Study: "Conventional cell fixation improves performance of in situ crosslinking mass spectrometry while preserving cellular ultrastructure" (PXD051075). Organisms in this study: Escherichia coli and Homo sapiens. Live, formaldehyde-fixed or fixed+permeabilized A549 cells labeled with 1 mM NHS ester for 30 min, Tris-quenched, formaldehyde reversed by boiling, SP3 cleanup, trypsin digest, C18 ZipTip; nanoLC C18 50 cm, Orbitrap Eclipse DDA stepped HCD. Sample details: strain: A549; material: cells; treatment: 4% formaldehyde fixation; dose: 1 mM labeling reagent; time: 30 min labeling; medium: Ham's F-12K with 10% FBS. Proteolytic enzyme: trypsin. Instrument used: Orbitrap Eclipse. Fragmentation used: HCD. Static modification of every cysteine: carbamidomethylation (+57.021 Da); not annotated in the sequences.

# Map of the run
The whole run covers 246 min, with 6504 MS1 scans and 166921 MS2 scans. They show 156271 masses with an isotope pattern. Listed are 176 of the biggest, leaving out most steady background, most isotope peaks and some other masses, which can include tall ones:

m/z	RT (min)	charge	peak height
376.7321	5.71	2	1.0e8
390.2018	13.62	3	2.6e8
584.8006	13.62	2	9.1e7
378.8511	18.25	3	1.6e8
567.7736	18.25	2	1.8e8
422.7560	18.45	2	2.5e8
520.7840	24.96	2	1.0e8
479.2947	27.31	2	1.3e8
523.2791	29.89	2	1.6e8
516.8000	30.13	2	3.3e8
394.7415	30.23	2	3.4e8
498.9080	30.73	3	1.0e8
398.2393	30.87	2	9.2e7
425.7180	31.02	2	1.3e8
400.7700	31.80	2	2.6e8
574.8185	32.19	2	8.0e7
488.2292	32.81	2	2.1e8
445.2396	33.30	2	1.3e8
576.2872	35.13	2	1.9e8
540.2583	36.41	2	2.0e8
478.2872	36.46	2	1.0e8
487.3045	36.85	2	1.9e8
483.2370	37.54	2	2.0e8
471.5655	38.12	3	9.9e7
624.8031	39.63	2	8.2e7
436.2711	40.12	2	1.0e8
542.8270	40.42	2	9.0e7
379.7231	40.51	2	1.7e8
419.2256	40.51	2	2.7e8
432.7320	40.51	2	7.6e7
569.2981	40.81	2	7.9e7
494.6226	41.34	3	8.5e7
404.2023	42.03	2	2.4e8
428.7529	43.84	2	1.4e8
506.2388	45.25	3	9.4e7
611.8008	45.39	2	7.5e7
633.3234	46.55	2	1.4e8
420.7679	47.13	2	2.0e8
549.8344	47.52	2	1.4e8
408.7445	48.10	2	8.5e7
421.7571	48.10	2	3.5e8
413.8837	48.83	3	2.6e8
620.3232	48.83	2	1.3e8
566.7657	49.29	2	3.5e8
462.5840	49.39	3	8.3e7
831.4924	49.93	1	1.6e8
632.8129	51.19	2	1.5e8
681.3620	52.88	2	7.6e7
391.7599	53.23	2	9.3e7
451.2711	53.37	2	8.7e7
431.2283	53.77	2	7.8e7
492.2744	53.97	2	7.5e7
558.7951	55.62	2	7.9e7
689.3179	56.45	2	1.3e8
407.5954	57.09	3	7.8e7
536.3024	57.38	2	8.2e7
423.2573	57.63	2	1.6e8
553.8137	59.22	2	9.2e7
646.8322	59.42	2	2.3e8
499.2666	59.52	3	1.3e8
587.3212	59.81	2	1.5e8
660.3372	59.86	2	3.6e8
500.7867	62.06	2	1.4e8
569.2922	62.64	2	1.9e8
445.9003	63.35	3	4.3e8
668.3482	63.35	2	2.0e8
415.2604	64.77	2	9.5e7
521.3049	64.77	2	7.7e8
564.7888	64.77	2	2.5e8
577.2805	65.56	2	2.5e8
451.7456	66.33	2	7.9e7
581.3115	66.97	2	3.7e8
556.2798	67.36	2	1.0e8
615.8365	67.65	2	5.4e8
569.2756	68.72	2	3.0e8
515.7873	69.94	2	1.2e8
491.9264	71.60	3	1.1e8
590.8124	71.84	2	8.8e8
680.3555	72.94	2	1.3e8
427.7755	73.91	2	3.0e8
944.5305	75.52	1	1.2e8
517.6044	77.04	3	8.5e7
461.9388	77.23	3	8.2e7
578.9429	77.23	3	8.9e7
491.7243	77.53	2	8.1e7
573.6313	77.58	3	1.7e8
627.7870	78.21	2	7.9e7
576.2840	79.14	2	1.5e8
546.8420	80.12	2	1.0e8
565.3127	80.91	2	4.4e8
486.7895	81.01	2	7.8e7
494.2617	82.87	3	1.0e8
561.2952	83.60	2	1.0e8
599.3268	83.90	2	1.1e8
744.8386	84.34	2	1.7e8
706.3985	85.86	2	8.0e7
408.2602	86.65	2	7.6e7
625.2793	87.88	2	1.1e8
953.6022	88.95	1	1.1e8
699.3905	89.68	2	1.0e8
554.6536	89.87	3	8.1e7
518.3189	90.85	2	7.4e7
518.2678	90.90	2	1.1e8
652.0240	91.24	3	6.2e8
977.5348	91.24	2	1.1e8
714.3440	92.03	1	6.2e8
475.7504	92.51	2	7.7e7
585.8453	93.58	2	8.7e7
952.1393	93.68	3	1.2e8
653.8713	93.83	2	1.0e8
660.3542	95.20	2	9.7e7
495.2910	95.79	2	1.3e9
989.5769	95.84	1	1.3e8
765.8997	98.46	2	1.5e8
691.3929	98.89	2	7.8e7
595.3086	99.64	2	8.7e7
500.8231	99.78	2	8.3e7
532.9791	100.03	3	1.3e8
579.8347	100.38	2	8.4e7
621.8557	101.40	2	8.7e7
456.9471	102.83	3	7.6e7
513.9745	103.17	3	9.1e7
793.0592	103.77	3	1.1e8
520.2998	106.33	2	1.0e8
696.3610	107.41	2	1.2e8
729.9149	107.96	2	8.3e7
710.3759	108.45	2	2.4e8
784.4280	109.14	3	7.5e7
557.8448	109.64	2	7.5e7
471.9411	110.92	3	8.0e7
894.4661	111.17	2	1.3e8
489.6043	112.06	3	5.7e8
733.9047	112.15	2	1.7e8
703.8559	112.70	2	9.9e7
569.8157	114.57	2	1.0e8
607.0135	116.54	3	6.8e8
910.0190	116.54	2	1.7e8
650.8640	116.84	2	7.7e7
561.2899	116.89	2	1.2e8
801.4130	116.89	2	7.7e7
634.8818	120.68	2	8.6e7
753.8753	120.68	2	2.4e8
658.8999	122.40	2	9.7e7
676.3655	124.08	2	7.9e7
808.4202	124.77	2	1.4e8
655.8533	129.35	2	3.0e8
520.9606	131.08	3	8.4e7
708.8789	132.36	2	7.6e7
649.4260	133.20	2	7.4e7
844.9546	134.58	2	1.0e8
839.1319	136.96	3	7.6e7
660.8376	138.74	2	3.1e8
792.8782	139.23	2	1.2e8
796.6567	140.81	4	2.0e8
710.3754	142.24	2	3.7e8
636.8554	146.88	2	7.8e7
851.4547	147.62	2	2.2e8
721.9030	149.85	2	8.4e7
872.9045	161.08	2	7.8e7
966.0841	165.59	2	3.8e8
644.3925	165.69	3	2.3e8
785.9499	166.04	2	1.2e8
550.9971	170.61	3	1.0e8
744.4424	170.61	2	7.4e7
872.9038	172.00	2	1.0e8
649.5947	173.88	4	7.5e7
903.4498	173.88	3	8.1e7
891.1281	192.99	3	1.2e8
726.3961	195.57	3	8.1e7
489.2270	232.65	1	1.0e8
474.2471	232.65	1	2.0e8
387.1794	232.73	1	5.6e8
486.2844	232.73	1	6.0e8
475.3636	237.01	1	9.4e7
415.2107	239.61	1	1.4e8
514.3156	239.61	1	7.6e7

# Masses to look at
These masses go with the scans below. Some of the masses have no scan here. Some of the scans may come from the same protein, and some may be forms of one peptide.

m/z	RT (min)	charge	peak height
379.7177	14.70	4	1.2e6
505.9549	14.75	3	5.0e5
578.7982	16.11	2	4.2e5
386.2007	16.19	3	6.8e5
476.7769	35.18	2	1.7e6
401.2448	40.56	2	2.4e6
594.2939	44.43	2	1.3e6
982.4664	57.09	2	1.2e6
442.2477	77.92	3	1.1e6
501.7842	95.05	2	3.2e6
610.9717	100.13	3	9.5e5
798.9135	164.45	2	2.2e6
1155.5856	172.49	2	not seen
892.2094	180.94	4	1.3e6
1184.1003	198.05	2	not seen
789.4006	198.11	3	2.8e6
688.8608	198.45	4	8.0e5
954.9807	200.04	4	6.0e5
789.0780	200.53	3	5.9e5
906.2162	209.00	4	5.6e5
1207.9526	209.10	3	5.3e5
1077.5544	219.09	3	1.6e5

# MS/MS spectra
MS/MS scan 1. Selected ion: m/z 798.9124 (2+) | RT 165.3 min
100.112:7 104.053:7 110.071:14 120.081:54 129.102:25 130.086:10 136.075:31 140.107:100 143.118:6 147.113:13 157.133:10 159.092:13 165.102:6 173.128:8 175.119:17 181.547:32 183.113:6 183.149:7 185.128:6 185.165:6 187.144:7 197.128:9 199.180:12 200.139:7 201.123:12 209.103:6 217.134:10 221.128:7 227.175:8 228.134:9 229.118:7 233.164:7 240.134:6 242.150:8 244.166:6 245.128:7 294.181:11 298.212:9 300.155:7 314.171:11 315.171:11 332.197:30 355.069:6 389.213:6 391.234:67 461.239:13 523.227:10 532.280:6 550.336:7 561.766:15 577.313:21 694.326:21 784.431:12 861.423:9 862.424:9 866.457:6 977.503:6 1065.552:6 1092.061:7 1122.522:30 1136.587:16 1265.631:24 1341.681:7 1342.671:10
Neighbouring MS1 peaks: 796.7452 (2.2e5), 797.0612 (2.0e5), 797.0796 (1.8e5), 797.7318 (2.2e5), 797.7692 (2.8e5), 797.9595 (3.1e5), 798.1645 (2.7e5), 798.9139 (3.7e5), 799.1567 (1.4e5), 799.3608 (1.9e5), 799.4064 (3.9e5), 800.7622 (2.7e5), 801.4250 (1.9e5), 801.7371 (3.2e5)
ID: FK(prop)EANNFLWPFK
Certainty: 90%
Source protein: Large ribosomal subunit protein uL30 (RPL7, P18124)
Ion assignments: imm(F) 120.081, y1-H2O 129.102, y1-NH3 130.086, y1 147.113, imm(W) 159.092, y2 294.181, b2-NH3 315.171, b2 332.197, y3 391.234, b3 461.239, b4 532.280, y4 577.313, y8 1065.552, y9 1136.587, y10 1265.631

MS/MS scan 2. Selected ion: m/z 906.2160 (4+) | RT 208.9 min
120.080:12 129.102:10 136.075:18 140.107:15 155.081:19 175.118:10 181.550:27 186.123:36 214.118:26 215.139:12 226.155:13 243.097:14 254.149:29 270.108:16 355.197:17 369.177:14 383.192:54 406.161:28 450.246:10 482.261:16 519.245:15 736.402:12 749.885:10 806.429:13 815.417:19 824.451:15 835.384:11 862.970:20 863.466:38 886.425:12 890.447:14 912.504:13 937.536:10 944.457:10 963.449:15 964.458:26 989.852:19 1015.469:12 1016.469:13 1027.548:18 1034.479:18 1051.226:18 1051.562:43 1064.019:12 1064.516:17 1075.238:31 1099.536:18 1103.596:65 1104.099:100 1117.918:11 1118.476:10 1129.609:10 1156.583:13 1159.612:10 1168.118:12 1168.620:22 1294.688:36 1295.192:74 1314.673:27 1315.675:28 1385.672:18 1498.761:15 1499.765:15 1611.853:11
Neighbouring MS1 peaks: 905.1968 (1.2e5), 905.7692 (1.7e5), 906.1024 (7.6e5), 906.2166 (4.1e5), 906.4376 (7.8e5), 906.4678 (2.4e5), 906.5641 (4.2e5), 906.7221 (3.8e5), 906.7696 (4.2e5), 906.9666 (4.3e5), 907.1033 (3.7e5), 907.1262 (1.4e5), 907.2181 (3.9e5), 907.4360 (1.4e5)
ID: ITFTGEADQAPGVEPGDIVLLLQEK(prop)EHEVFQR
Certainty: 35%
Lower-ranked matches: something else (confidence 65%)
Source protein: DnaJ homolog subfamily A member 2 (DNAJA2, O60884), if the peptide is right
Ion assignments: imm(F) 120.080, y1 175.118, b2 215.139, internal-PGV 254.149, internal-PGD 270.108, internal-PGVE 383.192, y3 450.246, internal-PGDIV 482.261, y11^2 749.885, y12^2 806.429, y6 815.417, b8 835.384, y13^2 862.970, y22^3 863.466, y14^2 912.504, y7 944.457, b9 963.449, b10-H2O 1016.469, b10 1034.479, y18^2 1103.596, y18^2 isotope 1104.099, y19-NH3^2 1159.612, y19^2 1168.118, y19^2 isotope 1168.620, y22^2 1294.688, y22^2 isotope 1295.192, y10 1385.672, y11 1498.761, y11 isotope 1499.765, y12 1611.853

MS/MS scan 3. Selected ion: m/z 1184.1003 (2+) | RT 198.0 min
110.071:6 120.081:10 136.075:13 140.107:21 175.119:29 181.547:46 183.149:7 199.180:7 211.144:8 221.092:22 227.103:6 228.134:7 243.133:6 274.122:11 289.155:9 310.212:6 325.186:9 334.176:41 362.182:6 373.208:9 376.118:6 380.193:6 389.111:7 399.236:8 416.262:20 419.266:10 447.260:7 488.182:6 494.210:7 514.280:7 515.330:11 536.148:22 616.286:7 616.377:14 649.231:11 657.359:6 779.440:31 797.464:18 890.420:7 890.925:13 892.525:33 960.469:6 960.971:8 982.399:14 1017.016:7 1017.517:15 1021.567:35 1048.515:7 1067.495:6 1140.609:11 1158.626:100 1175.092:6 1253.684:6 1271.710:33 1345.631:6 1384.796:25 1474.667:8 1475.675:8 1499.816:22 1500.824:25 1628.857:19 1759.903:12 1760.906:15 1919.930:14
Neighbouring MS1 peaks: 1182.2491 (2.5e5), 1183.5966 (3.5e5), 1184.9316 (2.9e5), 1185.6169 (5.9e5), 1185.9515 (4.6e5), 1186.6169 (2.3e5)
ID: YGIICMEDLIHEIYTVGK(prop)R at M+1
Certainty: 90%
Source protein: Large ribosomal subunit protein uL30 (RPL7, P18124)
Ion assignments: imm(H) 110.071, imm(Y) 136.075, y1 175.119, b2 221.092, internal-EI 243.133, internal-IC 274.122, b3 334.176, internal-IHE-H2O 362.182, internal-MED 376.118, internal-IHE 380.193, y3-NH3 399.236, y3 416.262, a4 419.266, b4 447.260, y4 515.330, internal-CMED 536.148, y5 616.377, y6 779.440, y7 892.525, y15^2 960.469, y15^2 isotope 960.971, b8 982.399, y16^2 1017.016, y16^2 isotope 1017.517, y8 1021.567, y9-H2O 1140.609, y9 1158.626, p-NH3^2 1175.092, y10 1271.710, b11 1345.631, y11 1384.796, b12 1474.667, b12 isotope 1475.675, y12 1499.816, y12 isotope 1500.824, y13 1628.857, y14 1759.903, y14 isotope 1760.906, y15 1919.930

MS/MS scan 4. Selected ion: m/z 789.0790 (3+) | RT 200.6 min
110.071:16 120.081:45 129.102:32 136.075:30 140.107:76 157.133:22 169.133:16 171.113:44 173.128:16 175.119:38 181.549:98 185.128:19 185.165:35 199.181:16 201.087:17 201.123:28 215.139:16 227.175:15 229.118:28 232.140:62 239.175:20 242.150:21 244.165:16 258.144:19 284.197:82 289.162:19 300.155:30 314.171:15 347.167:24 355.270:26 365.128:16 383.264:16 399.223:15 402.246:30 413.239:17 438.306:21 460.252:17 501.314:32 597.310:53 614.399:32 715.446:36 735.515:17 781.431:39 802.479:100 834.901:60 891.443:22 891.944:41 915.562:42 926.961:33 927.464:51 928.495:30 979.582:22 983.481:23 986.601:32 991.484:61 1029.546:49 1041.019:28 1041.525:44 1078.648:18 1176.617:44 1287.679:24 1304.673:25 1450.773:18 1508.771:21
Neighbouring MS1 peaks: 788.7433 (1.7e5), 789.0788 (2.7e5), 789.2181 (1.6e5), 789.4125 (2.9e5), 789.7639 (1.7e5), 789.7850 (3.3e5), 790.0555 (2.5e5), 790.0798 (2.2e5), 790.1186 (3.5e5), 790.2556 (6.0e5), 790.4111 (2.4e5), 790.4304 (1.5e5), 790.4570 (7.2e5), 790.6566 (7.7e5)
ID: IGLVEALCGFQFTFK(prop)HLDGR at M+1
Certainty: 90%
Source protein: DnaJ homolog subfamily A member 2 (DNAJA2, O60884)
Ion assignments: imm(H) 110.071, imm(F) 120.081, b2 171.113, y1 175.119, y2 232.140, b3 284.197, internal-VEA 300.155, internal-EAL 314.171, y3 347.167, a4 355.270, internal-CGF 365.128, b4 383.264, internal-GLVE 399.223, internal-LVEA 413.239, y4 460.252, y5 597.310, y6 781.431, y13^2 834.901, y14^2 891.443, y14^2 isotope 891.944, y15^2 926.961, y15^2 isotope 927.464, y7 928.495, y16^2 991.484, y8 1029.546, y17^2 1041.019, y17^2 isotope 1041.525, y9 1176.617, y10 1304.673, y12 1508.771

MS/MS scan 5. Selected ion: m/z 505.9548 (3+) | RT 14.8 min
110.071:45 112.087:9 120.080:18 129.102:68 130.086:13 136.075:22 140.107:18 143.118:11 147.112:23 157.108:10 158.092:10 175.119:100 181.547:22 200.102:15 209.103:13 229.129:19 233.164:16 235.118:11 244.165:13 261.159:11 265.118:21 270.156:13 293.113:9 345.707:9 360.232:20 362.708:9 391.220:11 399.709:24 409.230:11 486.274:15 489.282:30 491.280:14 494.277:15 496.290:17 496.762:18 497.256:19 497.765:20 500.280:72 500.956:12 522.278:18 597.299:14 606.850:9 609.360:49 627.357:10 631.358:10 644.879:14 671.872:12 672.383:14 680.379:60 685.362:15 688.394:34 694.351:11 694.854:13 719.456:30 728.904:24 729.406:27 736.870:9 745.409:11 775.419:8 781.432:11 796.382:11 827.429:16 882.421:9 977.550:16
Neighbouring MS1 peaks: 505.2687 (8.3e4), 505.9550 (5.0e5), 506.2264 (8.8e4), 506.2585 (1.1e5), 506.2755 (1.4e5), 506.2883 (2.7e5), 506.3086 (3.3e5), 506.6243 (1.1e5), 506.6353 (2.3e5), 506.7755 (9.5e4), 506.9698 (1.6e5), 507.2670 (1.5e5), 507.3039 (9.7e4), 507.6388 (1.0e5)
ID: RPERPVGPLTHTR
Certainty: 99%
Source protein: SH3 domain-containing kinase-binding protein 1 (SH3KBP1, Q96B97)
Ion assignments: imm(H) 110.071, imm(R-NH3) 112.087, y1-H2O 157.108, y1-NH3 158.092, y1 175.119, b4^2 270.156, y6^2 362.708, y7^2 391.220, y9^2 489.282, p-NH3^3 500.280, b4-NH3 522.278, y5 627.357, y12^2 680.379, b7-NH3 775.419, y7 781.432, y9 977.550

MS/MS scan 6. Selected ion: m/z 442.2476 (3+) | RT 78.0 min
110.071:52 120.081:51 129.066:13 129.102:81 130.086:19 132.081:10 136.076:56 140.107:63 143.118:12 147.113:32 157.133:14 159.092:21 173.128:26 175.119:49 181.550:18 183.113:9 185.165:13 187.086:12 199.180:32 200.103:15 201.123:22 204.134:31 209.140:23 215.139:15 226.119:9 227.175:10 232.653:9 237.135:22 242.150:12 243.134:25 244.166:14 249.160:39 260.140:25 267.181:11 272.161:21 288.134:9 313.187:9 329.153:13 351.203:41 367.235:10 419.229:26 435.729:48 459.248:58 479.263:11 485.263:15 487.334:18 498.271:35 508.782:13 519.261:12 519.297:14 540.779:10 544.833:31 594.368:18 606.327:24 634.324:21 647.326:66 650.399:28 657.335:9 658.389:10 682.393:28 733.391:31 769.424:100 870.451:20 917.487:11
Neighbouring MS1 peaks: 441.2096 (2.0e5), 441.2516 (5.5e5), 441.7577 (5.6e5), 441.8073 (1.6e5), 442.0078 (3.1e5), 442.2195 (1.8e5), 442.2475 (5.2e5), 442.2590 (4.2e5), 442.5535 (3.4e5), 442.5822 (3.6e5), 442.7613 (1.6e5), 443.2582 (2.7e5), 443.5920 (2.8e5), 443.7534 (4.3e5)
ID: ILEVHVDK(prop)GMK
Certainty: 85%
Lower-ranked matches: something else (confidence 15%)
Source protein: DnaJ homolog subfamily A member 2 (DNAJA2, O60884)
Ion assignments: imm(H) 110.071, y1-H2O 129.102, y1-NH3 130.086, y1 147.113, a2 199.180, b2 227.175, y7^2 435.729, internal-LEVH 479.263, y8^2 485.263, y4 519.297, y9-H2O^2 540.779, y10^2 606.327, y5 634.324, y6 733.391, y7 870.451

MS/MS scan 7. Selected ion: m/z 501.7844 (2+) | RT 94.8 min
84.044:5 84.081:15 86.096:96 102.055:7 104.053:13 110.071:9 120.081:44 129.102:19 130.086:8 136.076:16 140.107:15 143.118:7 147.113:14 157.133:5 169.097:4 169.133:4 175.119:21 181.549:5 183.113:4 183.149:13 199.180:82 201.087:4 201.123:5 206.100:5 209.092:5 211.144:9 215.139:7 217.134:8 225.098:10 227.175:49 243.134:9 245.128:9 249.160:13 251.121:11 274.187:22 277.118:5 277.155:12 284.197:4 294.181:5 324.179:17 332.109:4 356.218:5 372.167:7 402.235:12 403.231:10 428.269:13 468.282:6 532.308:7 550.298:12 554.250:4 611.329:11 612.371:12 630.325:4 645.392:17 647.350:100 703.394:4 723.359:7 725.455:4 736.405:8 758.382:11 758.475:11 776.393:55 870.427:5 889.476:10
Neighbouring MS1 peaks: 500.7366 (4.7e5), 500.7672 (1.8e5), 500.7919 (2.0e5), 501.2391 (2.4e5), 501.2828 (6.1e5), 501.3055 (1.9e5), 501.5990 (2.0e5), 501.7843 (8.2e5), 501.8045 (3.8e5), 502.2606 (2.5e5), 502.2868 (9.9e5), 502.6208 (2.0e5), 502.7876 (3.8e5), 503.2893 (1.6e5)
ID: LLEPFEVR
Certainty: 99%
Source protein: Protein THEM6 (THEM6, Q8WUY1)
Ion assignments: imm(E-H2O) 84.044, imm(L/I) 86.096, imm(E) 102.055, imm(F) 120.081, y1 175.119, a2 199.180, internal-LE-CO 215.139, internal-PF-CO 217.134, b2 227.175, internal-LE 243.134, internal-PF 245.128, y2 274.187, internal-FE 277.118, y5^2 324.179, b3 356.218, y3 403.231, y4 550.298, y5-NH3 630.325, y5 647.350, y6-H2O 758.382, y6 776.393, y7 889.476

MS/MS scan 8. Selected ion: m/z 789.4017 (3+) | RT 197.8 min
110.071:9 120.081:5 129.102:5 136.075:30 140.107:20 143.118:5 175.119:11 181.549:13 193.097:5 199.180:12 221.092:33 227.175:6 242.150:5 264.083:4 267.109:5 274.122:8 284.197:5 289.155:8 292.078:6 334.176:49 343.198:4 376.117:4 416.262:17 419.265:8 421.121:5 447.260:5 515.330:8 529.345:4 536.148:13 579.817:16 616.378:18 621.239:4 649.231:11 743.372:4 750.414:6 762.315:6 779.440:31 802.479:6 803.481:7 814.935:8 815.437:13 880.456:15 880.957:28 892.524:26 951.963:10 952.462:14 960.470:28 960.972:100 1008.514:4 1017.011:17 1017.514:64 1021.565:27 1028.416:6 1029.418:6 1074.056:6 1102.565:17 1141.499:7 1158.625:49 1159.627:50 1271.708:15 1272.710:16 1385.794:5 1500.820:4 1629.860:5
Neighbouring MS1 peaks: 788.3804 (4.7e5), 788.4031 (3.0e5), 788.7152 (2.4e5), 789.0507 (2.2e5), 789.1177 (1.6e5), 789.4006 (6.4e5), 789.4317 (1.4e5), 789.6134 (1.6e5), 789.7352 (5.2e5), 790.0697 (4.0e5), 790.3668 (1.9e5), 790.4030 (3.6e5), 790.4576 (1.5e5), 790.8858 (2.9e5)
ID: YGIICMEDLIHEIYTVGK(prop)R
Certainty: 85%
Lower-ranked matches: something else (confidence 15%)
Source protein: Large ribosomal subunit protein uL30 (RPL7, P18124)
Ion assignments: imm(H) 110.071, imm(Y) 136.075, y1 175.119, a2 193.097, internal-II-CO 199.180, b2 221.092, internal-II 227.175, internal-GK(prop) 242.150, internal-CM-CO 264.083, internal-HE 267.109, internal-IC 274.122, internal-GII 284.197, internal-CM 292.078, b3 334.176, internal-MED 376.117, y3 416.262, a4 419.265, internal-CME 421.121, b4 447.260, y4 515.330, internal-CMED 536.148, y9^2 579.817, y5 616.378, y12^2 750.414, y6 779.440, y13^2 814.935, y13^2 isotope 815.437, y14^2 880.456, y14^2 isotope 880.957, y7 892.524, y15-NH3^2 951.963, y15-NH3^2 isotope 952.462, y15^2 960.470, y16^2 1017.011, y8 1021.565, y9 1158.625, y9 isotope 1159.627, y10 1271.708, y10 isotope 1272.710

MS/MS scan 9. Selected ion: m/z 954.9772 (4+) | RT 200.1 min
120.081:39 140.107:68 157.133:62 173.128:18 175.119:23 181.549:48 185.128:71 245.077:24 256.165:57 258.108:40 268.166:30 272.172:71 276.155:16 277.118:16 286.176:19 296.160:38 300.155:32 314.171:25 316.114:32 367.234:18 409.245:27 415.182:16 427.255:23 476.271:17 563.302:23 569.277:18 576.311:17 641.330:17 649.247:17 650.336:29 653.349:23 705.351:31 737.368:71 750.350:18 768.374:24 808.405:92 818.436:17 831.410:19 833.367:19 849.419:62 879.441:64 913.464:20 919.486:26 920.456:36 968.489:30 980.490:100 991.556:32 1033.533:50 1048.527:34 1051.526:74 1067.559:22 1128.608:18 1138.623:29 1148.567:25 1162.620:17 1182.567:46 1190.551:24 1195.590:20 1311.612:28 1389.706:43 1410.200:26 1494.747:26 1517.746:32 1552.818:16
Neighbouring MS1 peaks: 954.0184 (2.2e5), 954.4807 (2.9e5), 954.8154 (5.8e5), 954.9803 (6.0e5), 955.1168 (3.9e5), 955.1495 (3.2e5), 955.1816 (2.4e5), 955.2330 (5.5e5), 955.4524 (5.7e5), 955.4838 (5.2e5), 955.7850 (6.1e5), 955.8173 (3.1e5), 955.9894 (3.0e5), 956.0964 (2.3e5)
ID: ALALDEAVSQSTQ(deam)ITEFHDKIEPMLETLENLSSR
Certainty: 40%
Lower-ranked matches: ALALDEAVSQ(deam)STQITEFHDKIEPMLETLENLSSR (confidence 10%); something else (confidence 50%)
The peaks do not settle the modification site.
Source protein: Microtubule-actin cross-linking factor 1, isoforms 1/2/3/4/5 (MACF1, Q9UPN3), if the peptide is right
Ion assignments for the first candidate: imm(F) 120.081, a2 157.133, y1 175.119, b2 185.128, b3 256.165, internal-ALD 300.155, internal-DEA 316.114, internal-DEAV 415.182, y5 576.311, y6 705.351, y7 818.436, y8 919.486, y9 1048.527, y12 1389.706, y24^2 1410.200, y26^2 1517.746

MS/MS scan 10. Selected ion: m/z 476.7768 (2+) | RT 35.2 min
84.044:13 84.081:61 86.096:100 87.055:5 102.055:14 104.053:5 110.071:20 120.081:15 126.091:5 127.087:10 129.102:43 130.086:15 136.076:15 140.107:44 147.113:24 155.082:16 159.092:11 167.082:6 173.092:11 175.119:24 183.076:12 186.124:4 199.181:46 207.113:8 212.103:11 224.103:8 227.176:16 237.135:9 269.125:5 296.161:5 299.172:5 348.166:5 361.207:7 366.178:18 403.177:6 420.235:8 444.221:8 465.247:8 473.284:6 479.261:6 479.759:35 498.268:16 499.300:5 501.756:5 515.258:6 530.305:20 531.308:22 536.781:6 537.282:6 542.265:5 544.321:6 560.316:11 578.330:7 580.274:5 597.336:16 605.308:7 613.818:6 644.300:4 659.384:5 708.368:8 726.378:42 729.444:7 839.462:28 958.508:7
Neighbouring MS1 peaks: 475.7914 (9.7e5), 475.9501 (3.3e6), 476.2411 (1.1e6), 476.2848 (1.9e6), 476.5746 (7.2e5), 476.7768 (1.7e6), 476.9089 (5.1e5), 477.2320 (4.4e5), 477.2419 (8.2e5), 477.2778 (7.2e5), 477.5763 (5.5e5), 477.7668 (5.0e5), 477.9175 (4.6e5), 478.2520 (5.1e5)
Against scan 6, this peptide measures about 372.18 Da lighter. The peaks in common include scan 6's b2 and y1. Shifted by that mass, divided by the ion's charge: scan 6's y6 to 361.207 (y3 here), y7 to 498.268 (y4 here), y8^2 to 299.172 (y5^2 here), y10^2 to 420.235 (y7^2 here).
ID: ILEVHVDK
Certainty: 99%
Source protein: DnaJ homolog subfamily A member 2 (DNAJA2, O60884)
Ion assignments: imm(E-H2O) 84.044, imm(K-NH3) 84.081, imm(L/I) 86.096, imm(E) 102.055, imm(H) 110.071, y1-H2O 129.102, y1-NH3 130.086, y1 147.113, a2 199.181, b2 227.176, y5^2 299.172, internal-EVH-H2O 348.166, y3 361.207, internal-EVH 366.178, y7^2 420.235, internal-EVHV 465.247, internal-LEVH 479.261, y4 498.268, y5 597.336, y6-H2O 708.368, y6 726.378, y7 839.462

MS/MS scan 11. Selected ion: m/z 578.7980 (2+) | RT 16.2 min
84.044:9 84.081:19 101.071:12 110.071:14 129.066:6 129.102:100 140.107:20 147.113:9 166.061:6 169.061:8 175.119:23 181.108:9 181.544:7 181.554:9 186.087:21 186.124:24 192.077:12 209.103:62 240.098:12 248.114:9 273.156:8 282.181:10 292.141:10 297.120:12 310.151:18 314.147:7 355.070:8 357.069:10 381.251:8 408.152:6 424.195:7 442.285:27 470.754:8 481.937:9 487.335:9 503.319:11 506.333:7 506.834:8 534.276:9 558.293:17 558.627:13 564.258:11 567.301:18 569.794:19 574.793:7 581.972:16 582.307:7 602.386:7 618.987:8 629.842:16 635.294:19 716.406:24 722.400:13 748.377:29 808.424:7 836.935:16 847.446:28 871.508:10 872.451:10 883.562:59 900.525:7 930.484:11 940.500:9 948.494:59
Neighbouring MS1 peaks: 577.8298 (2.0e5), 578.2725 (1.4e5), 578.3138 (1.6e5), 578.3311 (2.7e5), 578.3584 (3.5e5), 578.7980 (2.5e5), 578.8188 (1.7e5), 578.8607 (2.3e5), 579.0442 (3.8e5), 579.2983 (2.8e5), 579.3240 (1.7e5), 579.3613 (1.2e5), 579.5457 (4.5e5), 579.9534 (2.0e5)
ID: AHTVLAASCAR
Certainty: 99%
Source protein: Protein THEM6 (THEM6, Q8WUY1)
Ion assignments: imm(H) 110.071, y1 175.119, a2 181.108, b2 209.103, b3-H2O 292.141, b3 310.151, y10-H2O^2 534.276, y5 564.258, p-H2O^2 569.794, y6 635.294, y7 748.377, y8 847.446, y9-H2O 930.484, y9 948.494

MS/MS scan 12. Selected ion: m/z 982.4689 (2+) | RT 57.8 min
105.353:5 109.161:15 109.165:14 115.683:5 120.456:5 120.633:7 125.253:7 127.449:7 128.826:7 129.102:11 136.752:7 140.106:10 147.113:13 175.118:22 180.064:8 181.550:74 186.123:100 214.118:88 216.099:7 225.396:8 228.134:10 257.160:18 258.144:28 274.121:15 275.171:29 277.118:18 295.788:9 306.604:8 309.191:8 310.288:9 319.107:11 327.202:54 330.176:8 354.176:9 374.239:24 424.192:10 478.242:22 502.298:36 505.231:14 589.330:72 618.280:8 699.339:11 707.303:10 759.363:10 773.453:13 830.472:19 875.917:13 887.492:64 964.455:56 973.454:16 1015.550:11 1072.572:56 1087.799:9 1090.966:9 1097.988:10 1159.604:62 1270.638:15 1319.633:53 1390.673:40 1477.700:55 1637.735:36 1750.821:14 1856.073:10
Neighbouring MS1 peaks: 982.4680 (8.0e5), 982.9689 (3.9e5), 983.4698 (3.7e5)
ID: NVLCSACSGQGGK(prop)SGAVQK
Certainty: 90%
Source protein: DnaJ homolog subfamily A member 2 (DNAJA2, O60884)
Ion assignments: y1-H2O 129.102, y1 147.113, a2 186.123, b2 214.118, internal-SGA 216.099, internal-VQ 228.134, y2-H2O 257.160, y2-NH3 258.144, internal-LC 274.121, y2 275.171, b3-H2O 309.191, internal-CSA 319.107, b3 327.202, y3 374.239, y5 502.298, y6 589.330, y7 773.453, y8 830.472, y17^2 875.917, y9 887.492, p-H2O^2 973.454, y10 1015.550, y11 1072.572, y12 1159.604, y13 1319.633, y14 1390.673, y15 1477.700, y16 1637.735, y17 1750.821

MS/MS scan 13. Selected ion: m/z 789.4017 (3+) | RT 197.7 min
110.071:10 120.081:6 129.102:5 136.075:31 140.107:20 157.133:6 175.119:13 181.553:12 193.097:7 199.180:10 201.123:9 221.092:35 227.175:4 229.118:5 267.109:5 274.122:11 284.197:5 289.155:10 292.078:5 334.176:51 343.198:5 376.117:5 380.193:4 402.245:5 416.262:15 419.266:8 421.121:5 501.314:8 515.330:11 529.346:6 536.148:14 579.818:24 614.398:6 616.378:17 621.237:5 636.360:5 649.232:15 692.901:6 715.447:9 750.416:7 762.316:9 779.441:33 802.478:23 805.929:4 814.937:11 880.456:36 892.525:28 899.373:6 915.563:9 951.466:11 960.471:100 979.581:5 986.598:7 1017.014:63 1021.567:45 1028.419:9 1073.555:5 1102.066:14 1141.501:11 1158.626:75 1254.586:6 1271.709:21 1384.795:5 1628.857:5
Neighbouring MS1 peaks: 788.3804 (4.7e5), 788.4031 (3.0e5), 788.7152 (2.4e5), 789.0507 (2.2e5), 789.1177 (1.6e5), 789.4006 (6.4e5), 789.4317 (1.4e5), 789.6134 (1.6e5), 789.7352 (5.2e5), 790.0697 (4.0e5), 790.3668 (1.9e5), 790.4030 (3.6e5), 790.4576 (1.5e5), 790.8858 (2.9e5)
The same precursor as scan 8 and at about the same time. Shared peaks include scan 8's y9, y9^2, y10, y12^2, y13^2, y14^2, y15^2 and y16^2.
ID: YGIICMEDLIHEIYTVGK(prop)R
Certainty: 80%
Lower-ranked matches: something else (confidence 20%)
Source protein: Large ribosomal subunit protein uL30 (RPL7, P18124), if the peptide is right
Ion assignments: imm(H) 110.071, imm(Y) 136.075, y1 175.119, a2 193.097, internal-II-CO 199.180, internal-TV 201.123, b2 221.092, internal-II 227.175, internal-DL 229.118, internal-HE 267.109, internal-IC 274.122, internal-GII 284.197, internal-CM 292.078, b3 334.176, internal-MED 376.117, internal-IHE 380.193, y3 416.262, internal-CME 421.121, y4 515.330, internal-CMED 536.148, y9^2 579.818, y5 616.378, y10^2 636.360, y11^2 692.901, y12^2 750.416, y6 779.441, y13-H2O^2 805.929, y13^2 814.937, y14^2 880.456, y7 892.525, y15-H2O^2 951.466, y15^2 960.471, y16^2 1017.014, y8 1021.567, y17^2 1073.555, y18^2 1102.066, y9 1158.626, y10 1271.709, y11 1384.795, y13 1628.857

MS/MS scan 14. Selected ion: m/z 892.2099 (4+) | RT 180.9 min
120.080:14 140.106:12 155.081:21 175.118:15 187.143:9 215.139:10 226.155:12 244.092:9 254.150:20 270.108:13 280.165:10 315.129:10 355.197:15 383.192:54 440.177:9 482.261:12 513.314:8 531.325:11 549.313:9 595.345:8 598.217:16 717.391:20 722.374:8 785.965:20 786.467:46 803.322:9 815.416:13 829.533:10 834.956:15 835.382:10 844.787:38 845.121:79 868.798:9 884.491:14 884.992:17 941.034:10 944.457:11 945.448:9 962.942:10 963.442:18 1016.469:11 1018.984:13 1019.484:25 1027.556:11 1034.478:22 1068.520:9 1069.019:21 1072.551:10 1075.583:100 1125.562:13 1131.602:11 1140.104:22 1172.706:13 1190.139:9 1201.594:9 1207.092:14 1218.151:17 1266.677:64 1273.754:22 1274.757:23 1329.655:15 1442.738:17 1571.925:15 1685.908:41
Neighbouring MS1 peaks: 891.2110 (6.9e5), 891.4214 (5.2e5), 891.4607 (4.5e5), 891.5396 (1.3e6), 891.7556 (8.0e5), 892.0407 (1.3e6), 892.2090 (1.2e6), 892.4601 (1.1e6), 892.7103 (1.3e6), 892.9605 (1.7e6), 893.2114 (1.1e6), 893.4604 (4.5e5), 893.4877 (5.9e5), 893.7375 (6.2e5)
ID: ITFTGEADQAPGVEPGDIVLLLQEKEHEVFQR
Certainty: 99%
Source protein: DnaJ homolog subfamily A member 2 (DNAJA2, O60884)
Ion assignments: imm(F) 120.080, internal-PG 155.081, y1 175.118, a2 187.143, b2 215.139, internal-DQ 244.092, internal-PGV 254.150, internal-PGD 270.108, internal-ADQ 315.129, internal-PGVE 383.192, internal-PGDIV 482.261, y4 549.313, internal-PGDIVL 595.345, y18^3 717.391, y6 815.416, y13^2 834.956, b8 835.382, y22^3 844.787, y22^3 isotope 845.121, y14^2 884.491, y14^2 isotope 884.992, y15^2 941.034, y7 944.457, b9 963.442, b10-H2O 1016.469, b10 1034.478, y8 1072.551, y18^2 1075.583, y19-NH3^2 1131.602, y19^2 1140.104, y9 1201.594, y21^2 1218.151, y22^2 1266.677, y10 1329.655, y11 1442.738

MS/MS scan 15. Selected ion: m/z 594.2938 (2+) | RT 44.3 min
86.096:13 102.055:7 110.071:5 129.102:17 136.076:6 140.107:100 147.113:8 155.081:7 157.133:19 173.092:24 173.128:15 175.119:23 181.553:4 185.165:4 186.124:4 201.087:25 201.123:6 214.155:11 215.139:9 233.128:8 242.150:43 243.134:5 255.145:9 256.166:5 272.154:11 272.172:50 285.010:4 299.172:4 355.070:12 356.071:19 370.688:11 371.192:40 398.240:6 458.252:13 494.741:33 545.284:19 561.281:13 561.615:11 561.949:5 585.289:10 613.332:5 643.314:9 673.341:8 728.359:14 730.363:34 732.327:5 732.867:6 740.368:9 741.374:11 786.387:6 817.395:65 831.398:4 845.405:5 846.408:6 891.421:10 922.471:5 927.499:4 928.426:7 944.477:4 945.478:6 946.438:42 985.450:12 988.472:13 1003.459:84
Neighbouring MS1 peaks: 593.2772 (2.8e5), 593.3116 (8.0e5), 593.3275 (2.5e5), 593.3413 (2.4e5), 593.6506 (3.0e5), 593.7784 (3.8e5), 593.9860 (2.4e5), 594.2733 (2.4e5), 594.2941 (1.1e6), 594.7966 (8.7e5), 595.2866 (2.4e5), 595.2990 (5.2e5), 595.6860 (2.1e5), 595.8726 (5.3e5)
ID: K(prop)GESGQSWPR
Certainty: 90%
Source protein: Prostaglandin E synthase 3 (PTGES3, Q15185)
Ion assignments: imm(E) 102.055, a1 157.133, y1 175.119, a2 214.155, b2 242.150, y2-NH3 255.145, y2 272.172, b3 371.192, y3 458.252, y4 545.284, p-H2O^2 585.289, y5 673.341, y6 730.363, y7 817.395, y8-H2O 928.426, y8 946.438, y9-H2O 985.450, y9 1003.459

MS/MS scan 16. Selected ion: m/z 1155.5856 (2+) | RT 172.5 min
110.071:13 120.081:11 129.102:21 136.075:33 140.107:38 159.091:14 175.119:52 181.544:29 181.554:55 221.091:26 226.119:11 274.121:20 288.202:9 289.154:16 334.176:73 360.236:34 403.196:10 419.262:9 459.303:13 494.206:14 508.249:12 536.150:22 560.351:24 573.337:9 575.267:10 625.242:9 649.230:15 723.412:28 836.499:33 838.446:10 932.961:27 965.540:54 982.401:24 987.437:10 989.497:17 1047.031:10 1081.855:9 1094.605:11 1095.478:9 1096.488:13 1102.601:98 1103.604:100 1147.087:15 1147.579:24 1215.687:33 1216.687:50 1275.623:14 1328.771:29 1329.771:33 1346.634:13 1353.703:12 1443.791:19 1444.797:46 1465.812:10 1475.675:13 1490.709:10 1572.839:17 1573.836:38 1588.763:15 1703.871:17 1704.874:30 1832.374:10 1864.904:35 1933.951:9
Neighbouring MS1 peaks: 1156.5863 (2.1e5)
Compared with scan 8, the neutral mass is about 56.03 Da lighter. Recurring here: that scan's b2, b3 and y1. Shifted by that mass: scan 8's y3 to 360.236, y4 to 459.303, y5 to 560.351, y6 to 723.412, y7 to 836.499.
ID: YGIICMEDLIHEIYTVGKR
Certainty: 98%
Source protein: Large ribosomal subunit protein uL30 (RPL7, P18124)
Ion assignments: imm(H) 110.071, imm(Y) 136.075, y1 175.119, b2 221.091, internal-IC 274.121, b3 334.176, y3 360.236, y4 459.303, internal-CMED 536.150, y5 560.351, y6 723.412, y7 836.499, y8 965.540, b8 982.401, b9 1095.478, y9 1102.601, y9 isotope 1103.604, y10 1215.687, y10 isotope 1216.687, y11 1328.771, y11 isotope 1329.771, y12 1443.791, y13 1572.839, y14 1703.871, y14 isotope 1704.874

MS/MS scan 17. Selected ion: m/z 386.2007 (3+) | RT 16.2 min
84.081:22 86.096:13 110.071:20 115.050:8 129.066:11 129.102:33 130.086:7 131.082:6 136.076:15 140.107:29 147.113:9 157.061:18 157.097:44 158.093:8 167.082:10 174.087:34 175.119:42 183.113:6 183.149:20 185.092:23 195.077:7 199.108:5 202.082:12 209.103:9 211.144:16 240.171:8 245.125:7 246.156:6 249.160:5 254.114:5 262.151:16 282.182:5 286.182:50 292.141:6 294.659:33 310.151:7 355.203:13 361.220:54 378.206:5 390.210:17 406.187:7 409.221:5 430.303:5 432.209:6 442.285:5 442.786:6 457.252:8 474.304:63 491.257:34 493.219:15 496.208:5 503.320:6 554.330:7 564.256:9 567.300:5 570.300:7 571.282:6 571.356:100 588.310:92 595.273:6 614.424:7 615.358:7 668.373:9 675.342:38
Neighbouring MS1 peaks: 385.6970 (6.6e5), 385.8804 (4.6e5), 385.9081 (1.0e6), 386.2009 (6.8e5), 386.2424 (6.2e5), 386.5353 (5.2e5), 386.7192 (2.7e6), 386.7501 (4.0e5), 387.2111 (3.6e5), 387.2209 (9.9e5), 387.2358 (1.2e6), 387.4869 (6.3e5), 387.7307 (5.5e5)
Same neutral mass as scan 11, at another charge and at about the same time. The peaks in common include scan 11's b2, b3, y1 and y5.
ID: AHTVLAASCAR
Certainty: 90%
Source protein: Protein THEM6 (THEM6, Q8WUY1)
Ion assignments: imm(L/I) 86.096, imm(H) 110.071, y1-NH3 158.093, y1 175.119, b2 209.103, y2 246.156, b3-H2O 292.141, b3 310.151, y3 406.187, b4 409.221, y4 493.219, y5 564.256

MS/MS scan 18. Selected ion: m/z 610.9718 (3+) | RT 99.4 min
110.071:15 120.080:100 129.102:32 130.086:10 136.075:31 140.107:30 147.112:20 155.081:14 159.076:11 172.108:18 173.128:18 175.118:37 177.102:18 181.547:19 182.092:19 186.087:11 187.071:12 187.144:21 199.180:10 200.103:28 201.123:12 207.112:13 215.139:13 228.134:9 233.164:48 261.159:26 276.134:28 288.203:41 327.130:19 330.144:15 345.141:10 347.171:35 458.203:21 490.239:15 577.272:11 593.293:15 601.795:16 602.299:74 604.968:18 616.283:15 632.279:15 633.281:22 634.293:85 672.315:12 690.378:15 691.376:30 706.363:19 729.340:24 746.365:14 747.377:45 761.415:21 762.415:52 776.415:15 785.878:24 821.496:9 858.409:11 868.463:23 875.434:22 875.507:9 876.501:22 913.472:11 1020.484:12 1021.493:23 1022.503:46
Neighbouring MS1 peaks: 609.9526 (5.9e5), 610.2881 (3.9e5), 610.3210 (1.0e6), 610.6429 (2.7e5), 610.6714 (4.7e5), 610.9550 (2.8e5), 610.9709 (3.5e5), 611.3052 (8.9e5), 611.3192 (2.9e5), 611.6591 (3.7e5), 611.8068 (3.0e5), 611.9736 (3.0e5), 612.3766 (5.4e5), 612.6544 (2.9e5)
ID: QGSFSEDVISHK(prop)GDLR
Certainty: 40%
Lower-ranked matches: something else (confidence 60%)
Source protein: Microtubule-actin cross-linking factor 1, isoforms 1/2/3/4/5 (MACF1, Q9UPN3), if the peptide is right
Ion assignments: imm(H) 110.071, imm(F) 120.080, y1 175.118, b2 186.087, y2 288.203, p-H2O^3 604.968, y12^2 706.363, y7 868.463

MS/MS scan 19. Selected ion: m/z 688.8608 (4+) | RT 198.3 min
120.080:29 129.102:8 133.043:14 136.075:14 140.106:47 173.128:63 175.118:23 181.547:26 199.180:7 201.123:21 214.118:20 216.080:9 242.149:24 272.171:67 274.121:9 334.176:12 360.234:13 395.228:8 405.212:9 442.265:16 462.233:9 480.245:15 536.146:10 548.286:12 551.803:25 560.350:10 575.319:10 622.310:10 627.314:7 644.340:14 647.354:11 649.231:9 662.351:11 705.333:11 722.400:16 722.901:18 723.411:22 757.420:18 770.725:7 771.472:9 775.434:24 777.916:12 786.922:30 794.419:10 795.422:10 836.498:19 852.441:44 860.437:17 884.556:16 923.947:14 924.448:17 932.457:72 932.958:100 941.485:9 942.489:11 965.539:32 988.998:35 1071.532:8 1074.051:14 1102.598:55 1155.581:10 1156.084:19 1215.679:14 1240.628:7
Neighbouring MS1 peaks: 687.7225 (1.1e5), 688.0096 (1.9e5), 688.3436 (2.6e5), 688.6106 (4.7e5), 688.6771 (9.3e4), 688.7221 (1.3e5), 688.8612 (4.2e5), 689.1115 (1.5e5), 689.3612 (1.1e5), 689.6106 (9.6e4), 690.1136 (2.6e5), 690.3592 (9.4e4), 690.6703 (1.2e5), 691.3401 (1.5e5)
ID: SLGK(prop)YGIICMEDLIHEIYTVGKR at M+1
Certainty: 90%
Source protein: Large ribosomal subunit protein uL30 (RPL7, P18124)
Ion assignments: imm(C(cam)) 133.043, imm(Y) 136.075, a2 173.128, y1 175.118, b2 201.123, internal-GK(prop) 242.149, internal-IC 274.121, internal-YGI 334.176, y3 360.234, internal-GK(prop)Y 405.212, b4 442.265, internal-GK(prop)YG 462.233, internal-CMED 536.146, y9^2 551.803, y5 560.350, b6-H2O 644.340, b6 662.351, y12^2 722.400, y12^2 isotope 722.901, y6 723.411, b7-H2O 757.420, y19^3 770.725, b7 775.434, y13-H2O^2 777.916, y13^2 786.922, y7 836.498, y14^2 852.441, y15-NH3^2 923.947, y15-NH3^2 isotope 924.448, y15^2 932.457, y15^2 isotope 932.958, y8 965.539, y16^2 988.998, y18^2 1074.051, y9 1102.598, y19^2 1155.581, y19^2 isotope 1156.084, y10 1215.679

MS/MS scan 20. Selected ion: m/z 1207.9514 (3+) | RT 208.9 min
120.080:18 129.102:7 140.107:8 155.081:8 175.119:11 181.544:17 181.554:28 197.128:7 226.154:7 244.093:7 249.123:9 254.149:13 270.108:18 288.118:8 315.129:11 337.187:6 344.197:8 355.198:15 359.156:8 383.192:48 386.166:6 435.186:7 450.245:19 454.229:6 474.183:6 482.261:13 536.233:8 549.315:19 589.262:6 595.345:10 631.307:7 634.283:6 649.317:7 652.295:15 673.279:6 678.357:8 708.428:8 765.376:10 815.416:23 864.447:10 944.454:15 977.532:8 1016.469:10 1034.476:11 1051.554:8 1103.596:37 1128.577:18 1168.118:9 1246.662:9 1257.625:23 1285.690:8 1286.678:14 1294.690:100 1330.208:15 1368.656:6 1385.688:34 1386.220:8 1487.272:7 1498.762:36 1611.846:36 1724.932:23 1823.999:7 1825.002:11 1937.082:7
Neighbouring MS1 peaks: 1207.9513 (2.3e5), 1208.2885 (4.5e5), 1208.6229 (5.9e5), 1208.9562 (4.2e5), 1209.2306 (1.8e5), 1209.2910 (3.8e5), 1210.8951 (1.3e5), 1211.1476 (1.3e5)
Against scan 14, the neutral mass is about 56.02 Da heavier. The peaks in common include scan 14's b10, y1, y4, y6 and y7. Shifted by that mass, divided by the ion's charge: that scan's y8 to 1128.577, y9 to 1257.625, y10 to 1385.688, y11 to 1498.762, y18^2 to 1103.596.
ID: ITFTGEADQAPGVEPGDIVLLLQEK(prop)EHEVFQR
Certainty: 90%
Source protein: DnaJ homolog subfamily A member 2 (DNAJA2, O60884)
Ion assignments: imm(F) 120.080, internal-PG 155.081, y1 175.119, b2-H2O 197.128, internal-DQ 244.093, internal-TF 249.123, internal-PGV 254.149, internal-PGD 270.108, internal-TGE 288.118, internal-ADQ 315.129, b3-H2O 344.197, internal-TGEA 359.156, internal-PGVE 383.192, internal-ADQA 386.166, internal-FTGE 435.186, y3 450.245, internal-PGDIV 482.261, y4 549.315, internal-PGDIVL 595.345, b6-H2O 631.307, b6 649.317, y5 678.357, y6 815.416, y7 944.454, b10-H2O 1016.469, b10 1034.476, y18^2 1103.596, y8 1128.577, y19^2 1168.118, y9 1257.625, y22-H2O^2 1285.690, y22^2 1294.690, y23^2 1330.208, y10-NH3 1368.656, y10 1385.688, y26^2 1487.272, y11 1498.762, y12 1611.846, y13 1724.932, y14 1823.999, y14 isotope 1825.002, y15 1937.082

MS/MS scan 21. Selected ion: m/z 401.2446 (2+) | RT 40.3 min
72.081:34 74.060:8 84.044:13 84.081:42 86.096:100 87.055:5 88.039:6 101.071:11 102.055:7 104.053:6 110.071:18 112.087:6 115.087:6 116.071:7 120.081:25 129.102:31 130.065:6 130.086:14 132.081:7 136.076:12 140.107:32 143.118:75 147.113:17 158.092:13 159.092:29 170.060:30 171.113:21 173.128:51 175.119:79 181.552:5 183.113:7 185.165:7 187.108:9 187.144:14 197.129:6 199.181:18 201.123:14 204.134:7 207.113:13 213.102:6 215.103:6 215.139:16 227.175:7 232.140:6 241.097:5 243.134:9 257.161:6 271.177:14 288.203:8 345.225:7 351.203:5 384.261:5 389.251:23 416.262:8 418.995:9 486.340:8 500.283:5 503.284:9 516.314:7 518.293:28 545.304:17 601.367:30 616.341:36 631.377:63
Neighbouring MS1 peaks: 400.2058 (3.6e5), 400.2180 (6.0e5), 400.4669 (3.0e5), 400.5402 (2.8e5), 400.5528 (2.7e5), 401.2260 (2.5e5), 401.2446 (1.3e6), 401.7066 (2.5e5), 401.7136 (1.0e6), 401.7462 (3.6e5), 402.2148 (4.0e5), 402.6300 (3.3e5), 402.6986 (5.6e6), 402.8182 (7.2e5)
ID: AVLETIR
Certainty: 85%
Lower-ranked matches: TVDVIVR (confidence 10%)
More than one peptide fits the precursor and some of the fragments.
Ion assignments for the first candidate: imm(V) 72.081, imm(T) 74.060, imm(E-H2O) 84.044, imm(L/I) 86.096, imm(E) 102.055, imm(R-NH3) 112.087, a2 143.118, y1-NH3 158.092, b2 171.113, y1 175.119, internal-TI-CO 187.144, internal-TI-H2O 197.129, internal-TI 215.139, internal-LE 243.134, y2-NH3 271.177, y2 288.203, y3 389.251, y4-H2O 500.283, y4 518.293, y5 631.377

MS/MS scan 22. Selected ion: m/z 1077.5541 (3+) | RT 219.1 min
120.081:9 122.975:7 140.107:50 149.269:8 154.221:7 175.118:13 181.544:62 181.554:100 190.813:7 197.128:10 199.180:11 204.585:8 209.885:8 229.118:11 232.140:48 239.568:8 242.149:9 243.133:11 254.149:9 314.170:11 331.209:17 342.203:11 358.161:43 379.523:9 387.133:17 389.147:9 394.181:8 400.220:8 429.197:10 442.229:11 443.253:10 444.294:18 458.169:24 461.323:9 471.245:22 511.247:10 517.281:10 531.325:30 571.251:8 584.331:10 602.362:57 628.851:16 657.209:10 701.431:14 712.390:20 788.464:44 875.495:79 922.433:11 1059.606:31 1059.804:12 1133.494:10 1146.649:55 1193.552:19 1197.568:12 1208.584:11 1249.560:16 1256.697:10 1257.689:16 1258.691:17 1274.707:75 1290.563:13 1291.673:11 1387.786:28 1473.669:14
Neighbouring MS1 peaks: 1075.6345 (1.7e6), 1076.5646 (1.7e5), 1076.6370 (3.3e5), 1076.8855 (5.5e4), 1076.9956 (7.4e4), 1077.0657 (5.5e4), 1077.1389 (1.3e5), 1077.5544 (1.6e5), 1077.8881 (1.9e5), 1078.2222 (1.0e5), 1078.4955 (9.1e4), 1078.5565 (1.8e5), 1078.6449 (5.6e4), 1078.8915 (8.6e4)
ID: LEDLLQDSMDEK(prop)EQLIQSK(prop)SSVASLVGR
Certainty: 90%
Source protein: Microtubule-actin cross-linking factor 1, isoforms 1/2/3/4/5 (MACF1, Q9UPN3)
Ion assignments: y1 175.118, internal-DL 229.118, y2 232.140, internal-LQ 242.149, b2 243.133, internal-EK(prop) 314.170, y3 331.209, internal-DLL 342.203, b3 358.161, internal-QSK(prop) 400.220, internal-DEK(prop) 429.197, internal-K(prop)EQ 442.229, a4 443.253, y4 444.294, b4 471.245, y5 531.325, b5 584.331, y6 602.362, y12-H2O^2 628.851, y7 701.431, b6 712.390, y8 788.464, y9 875.495, b15^2 922.433, y11 1146.649, y12-H2O 1256.697, y12-NH3 1257.689, y12-NH3 isotope 1258.691, y12 1274.707, y13 1387.786, b12 1473.669

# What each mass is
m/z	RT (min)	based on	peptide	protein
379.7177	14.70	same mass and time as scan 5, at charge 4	RPERPVGPLTHTR	SH3KBP1
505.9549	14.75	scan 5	RPERPVGPLTHTR	SH3KBP1
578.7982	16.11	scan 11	AHTVLAASCAR	THEM6
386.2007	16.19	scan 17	AHTVLAASCAR	THEM6
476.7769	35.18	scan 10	ILEVHVDK	DNAJA2
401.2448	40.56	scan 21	AVLETIR	-
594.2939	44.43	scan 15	K(prop)GESGQSWPR	PTGES3
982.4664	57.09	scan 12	NVLCSACSGQGGK(prop)SGAVQK	DNAJA2
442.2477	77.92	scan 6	ILEVHVDK(prop)GMK	DNAJA2
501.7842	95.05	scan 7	LLEPFEVR	THEM6
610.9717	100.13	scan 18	QGSFSEDVISHK(prop)GDLR (only a guess)	MACF1, if the peptide is right
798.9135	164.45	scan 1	FK(prop)EANNFLWPFK	RPL7
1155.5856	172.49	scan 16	YGIICMEDLIHEIYTVGKR	RPL7
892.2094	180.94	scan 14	ITFTGEADQAPGVEPGDIVLLLQEKEHEVFQR	DNAJA2
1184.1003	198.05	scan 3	YGIICMEDLIHEIYTVGK(prop)R at M+1	RPL7
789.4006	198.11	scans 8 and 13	YGIICMEDLIHEIYTVGK(prop)R	RPL7
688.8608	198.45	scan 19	SLGK(prop)YGIICMEDLIHEIYTVGKR at M+1	RPL7
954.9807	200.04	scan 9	ALALDEAVSQSTQ(deam)ITEFHDKIEPMLETLENLSSR (only a guess)	MACF1, if the peptide is right
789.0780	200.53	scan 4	IGLVEALCGFQFTFK(prop)HLDGR at M+1	DNAJA2
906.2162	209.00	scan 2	ITFTGEADQAPGVEPGDIVLLLQEK(prop)EHEVFQR (only a guess)	DNAJA2, if the peptide is right
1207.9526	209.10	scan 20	ITFTGEADQAPGVEPGDIVLLLQEK(prop)EHEVFQR	DNAJA2
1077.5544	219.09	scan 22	LEDLLQDSMDEK(prop)EQLIQSK(prop)SSVASLVGR	MACF1

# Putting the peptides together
- Scans 1, 3, 8, 16 and 19: 3 peptides of Large ribosomal subunit protein uL30 (RPL7, P18124). These scans cover residues 178-212 of its 248 residues. Scan 13 may belong here too.
- Scans 4, 6, 10, 12, 14 and 20: 5 peptides of DnaJ homolog subfamily A member 2 (DNAJA2, O60884). These scans cover residues 140-158, 216-226, 231-262 and 273-292 of its 412 residues. Scan 2 may belong here too.
- Scans 7, 11 and 17: 2 peptides of Protein THEM6 (THEM6, Q8WUY1). These scans cover residues 96-106 and 113-120 of its 208 residues.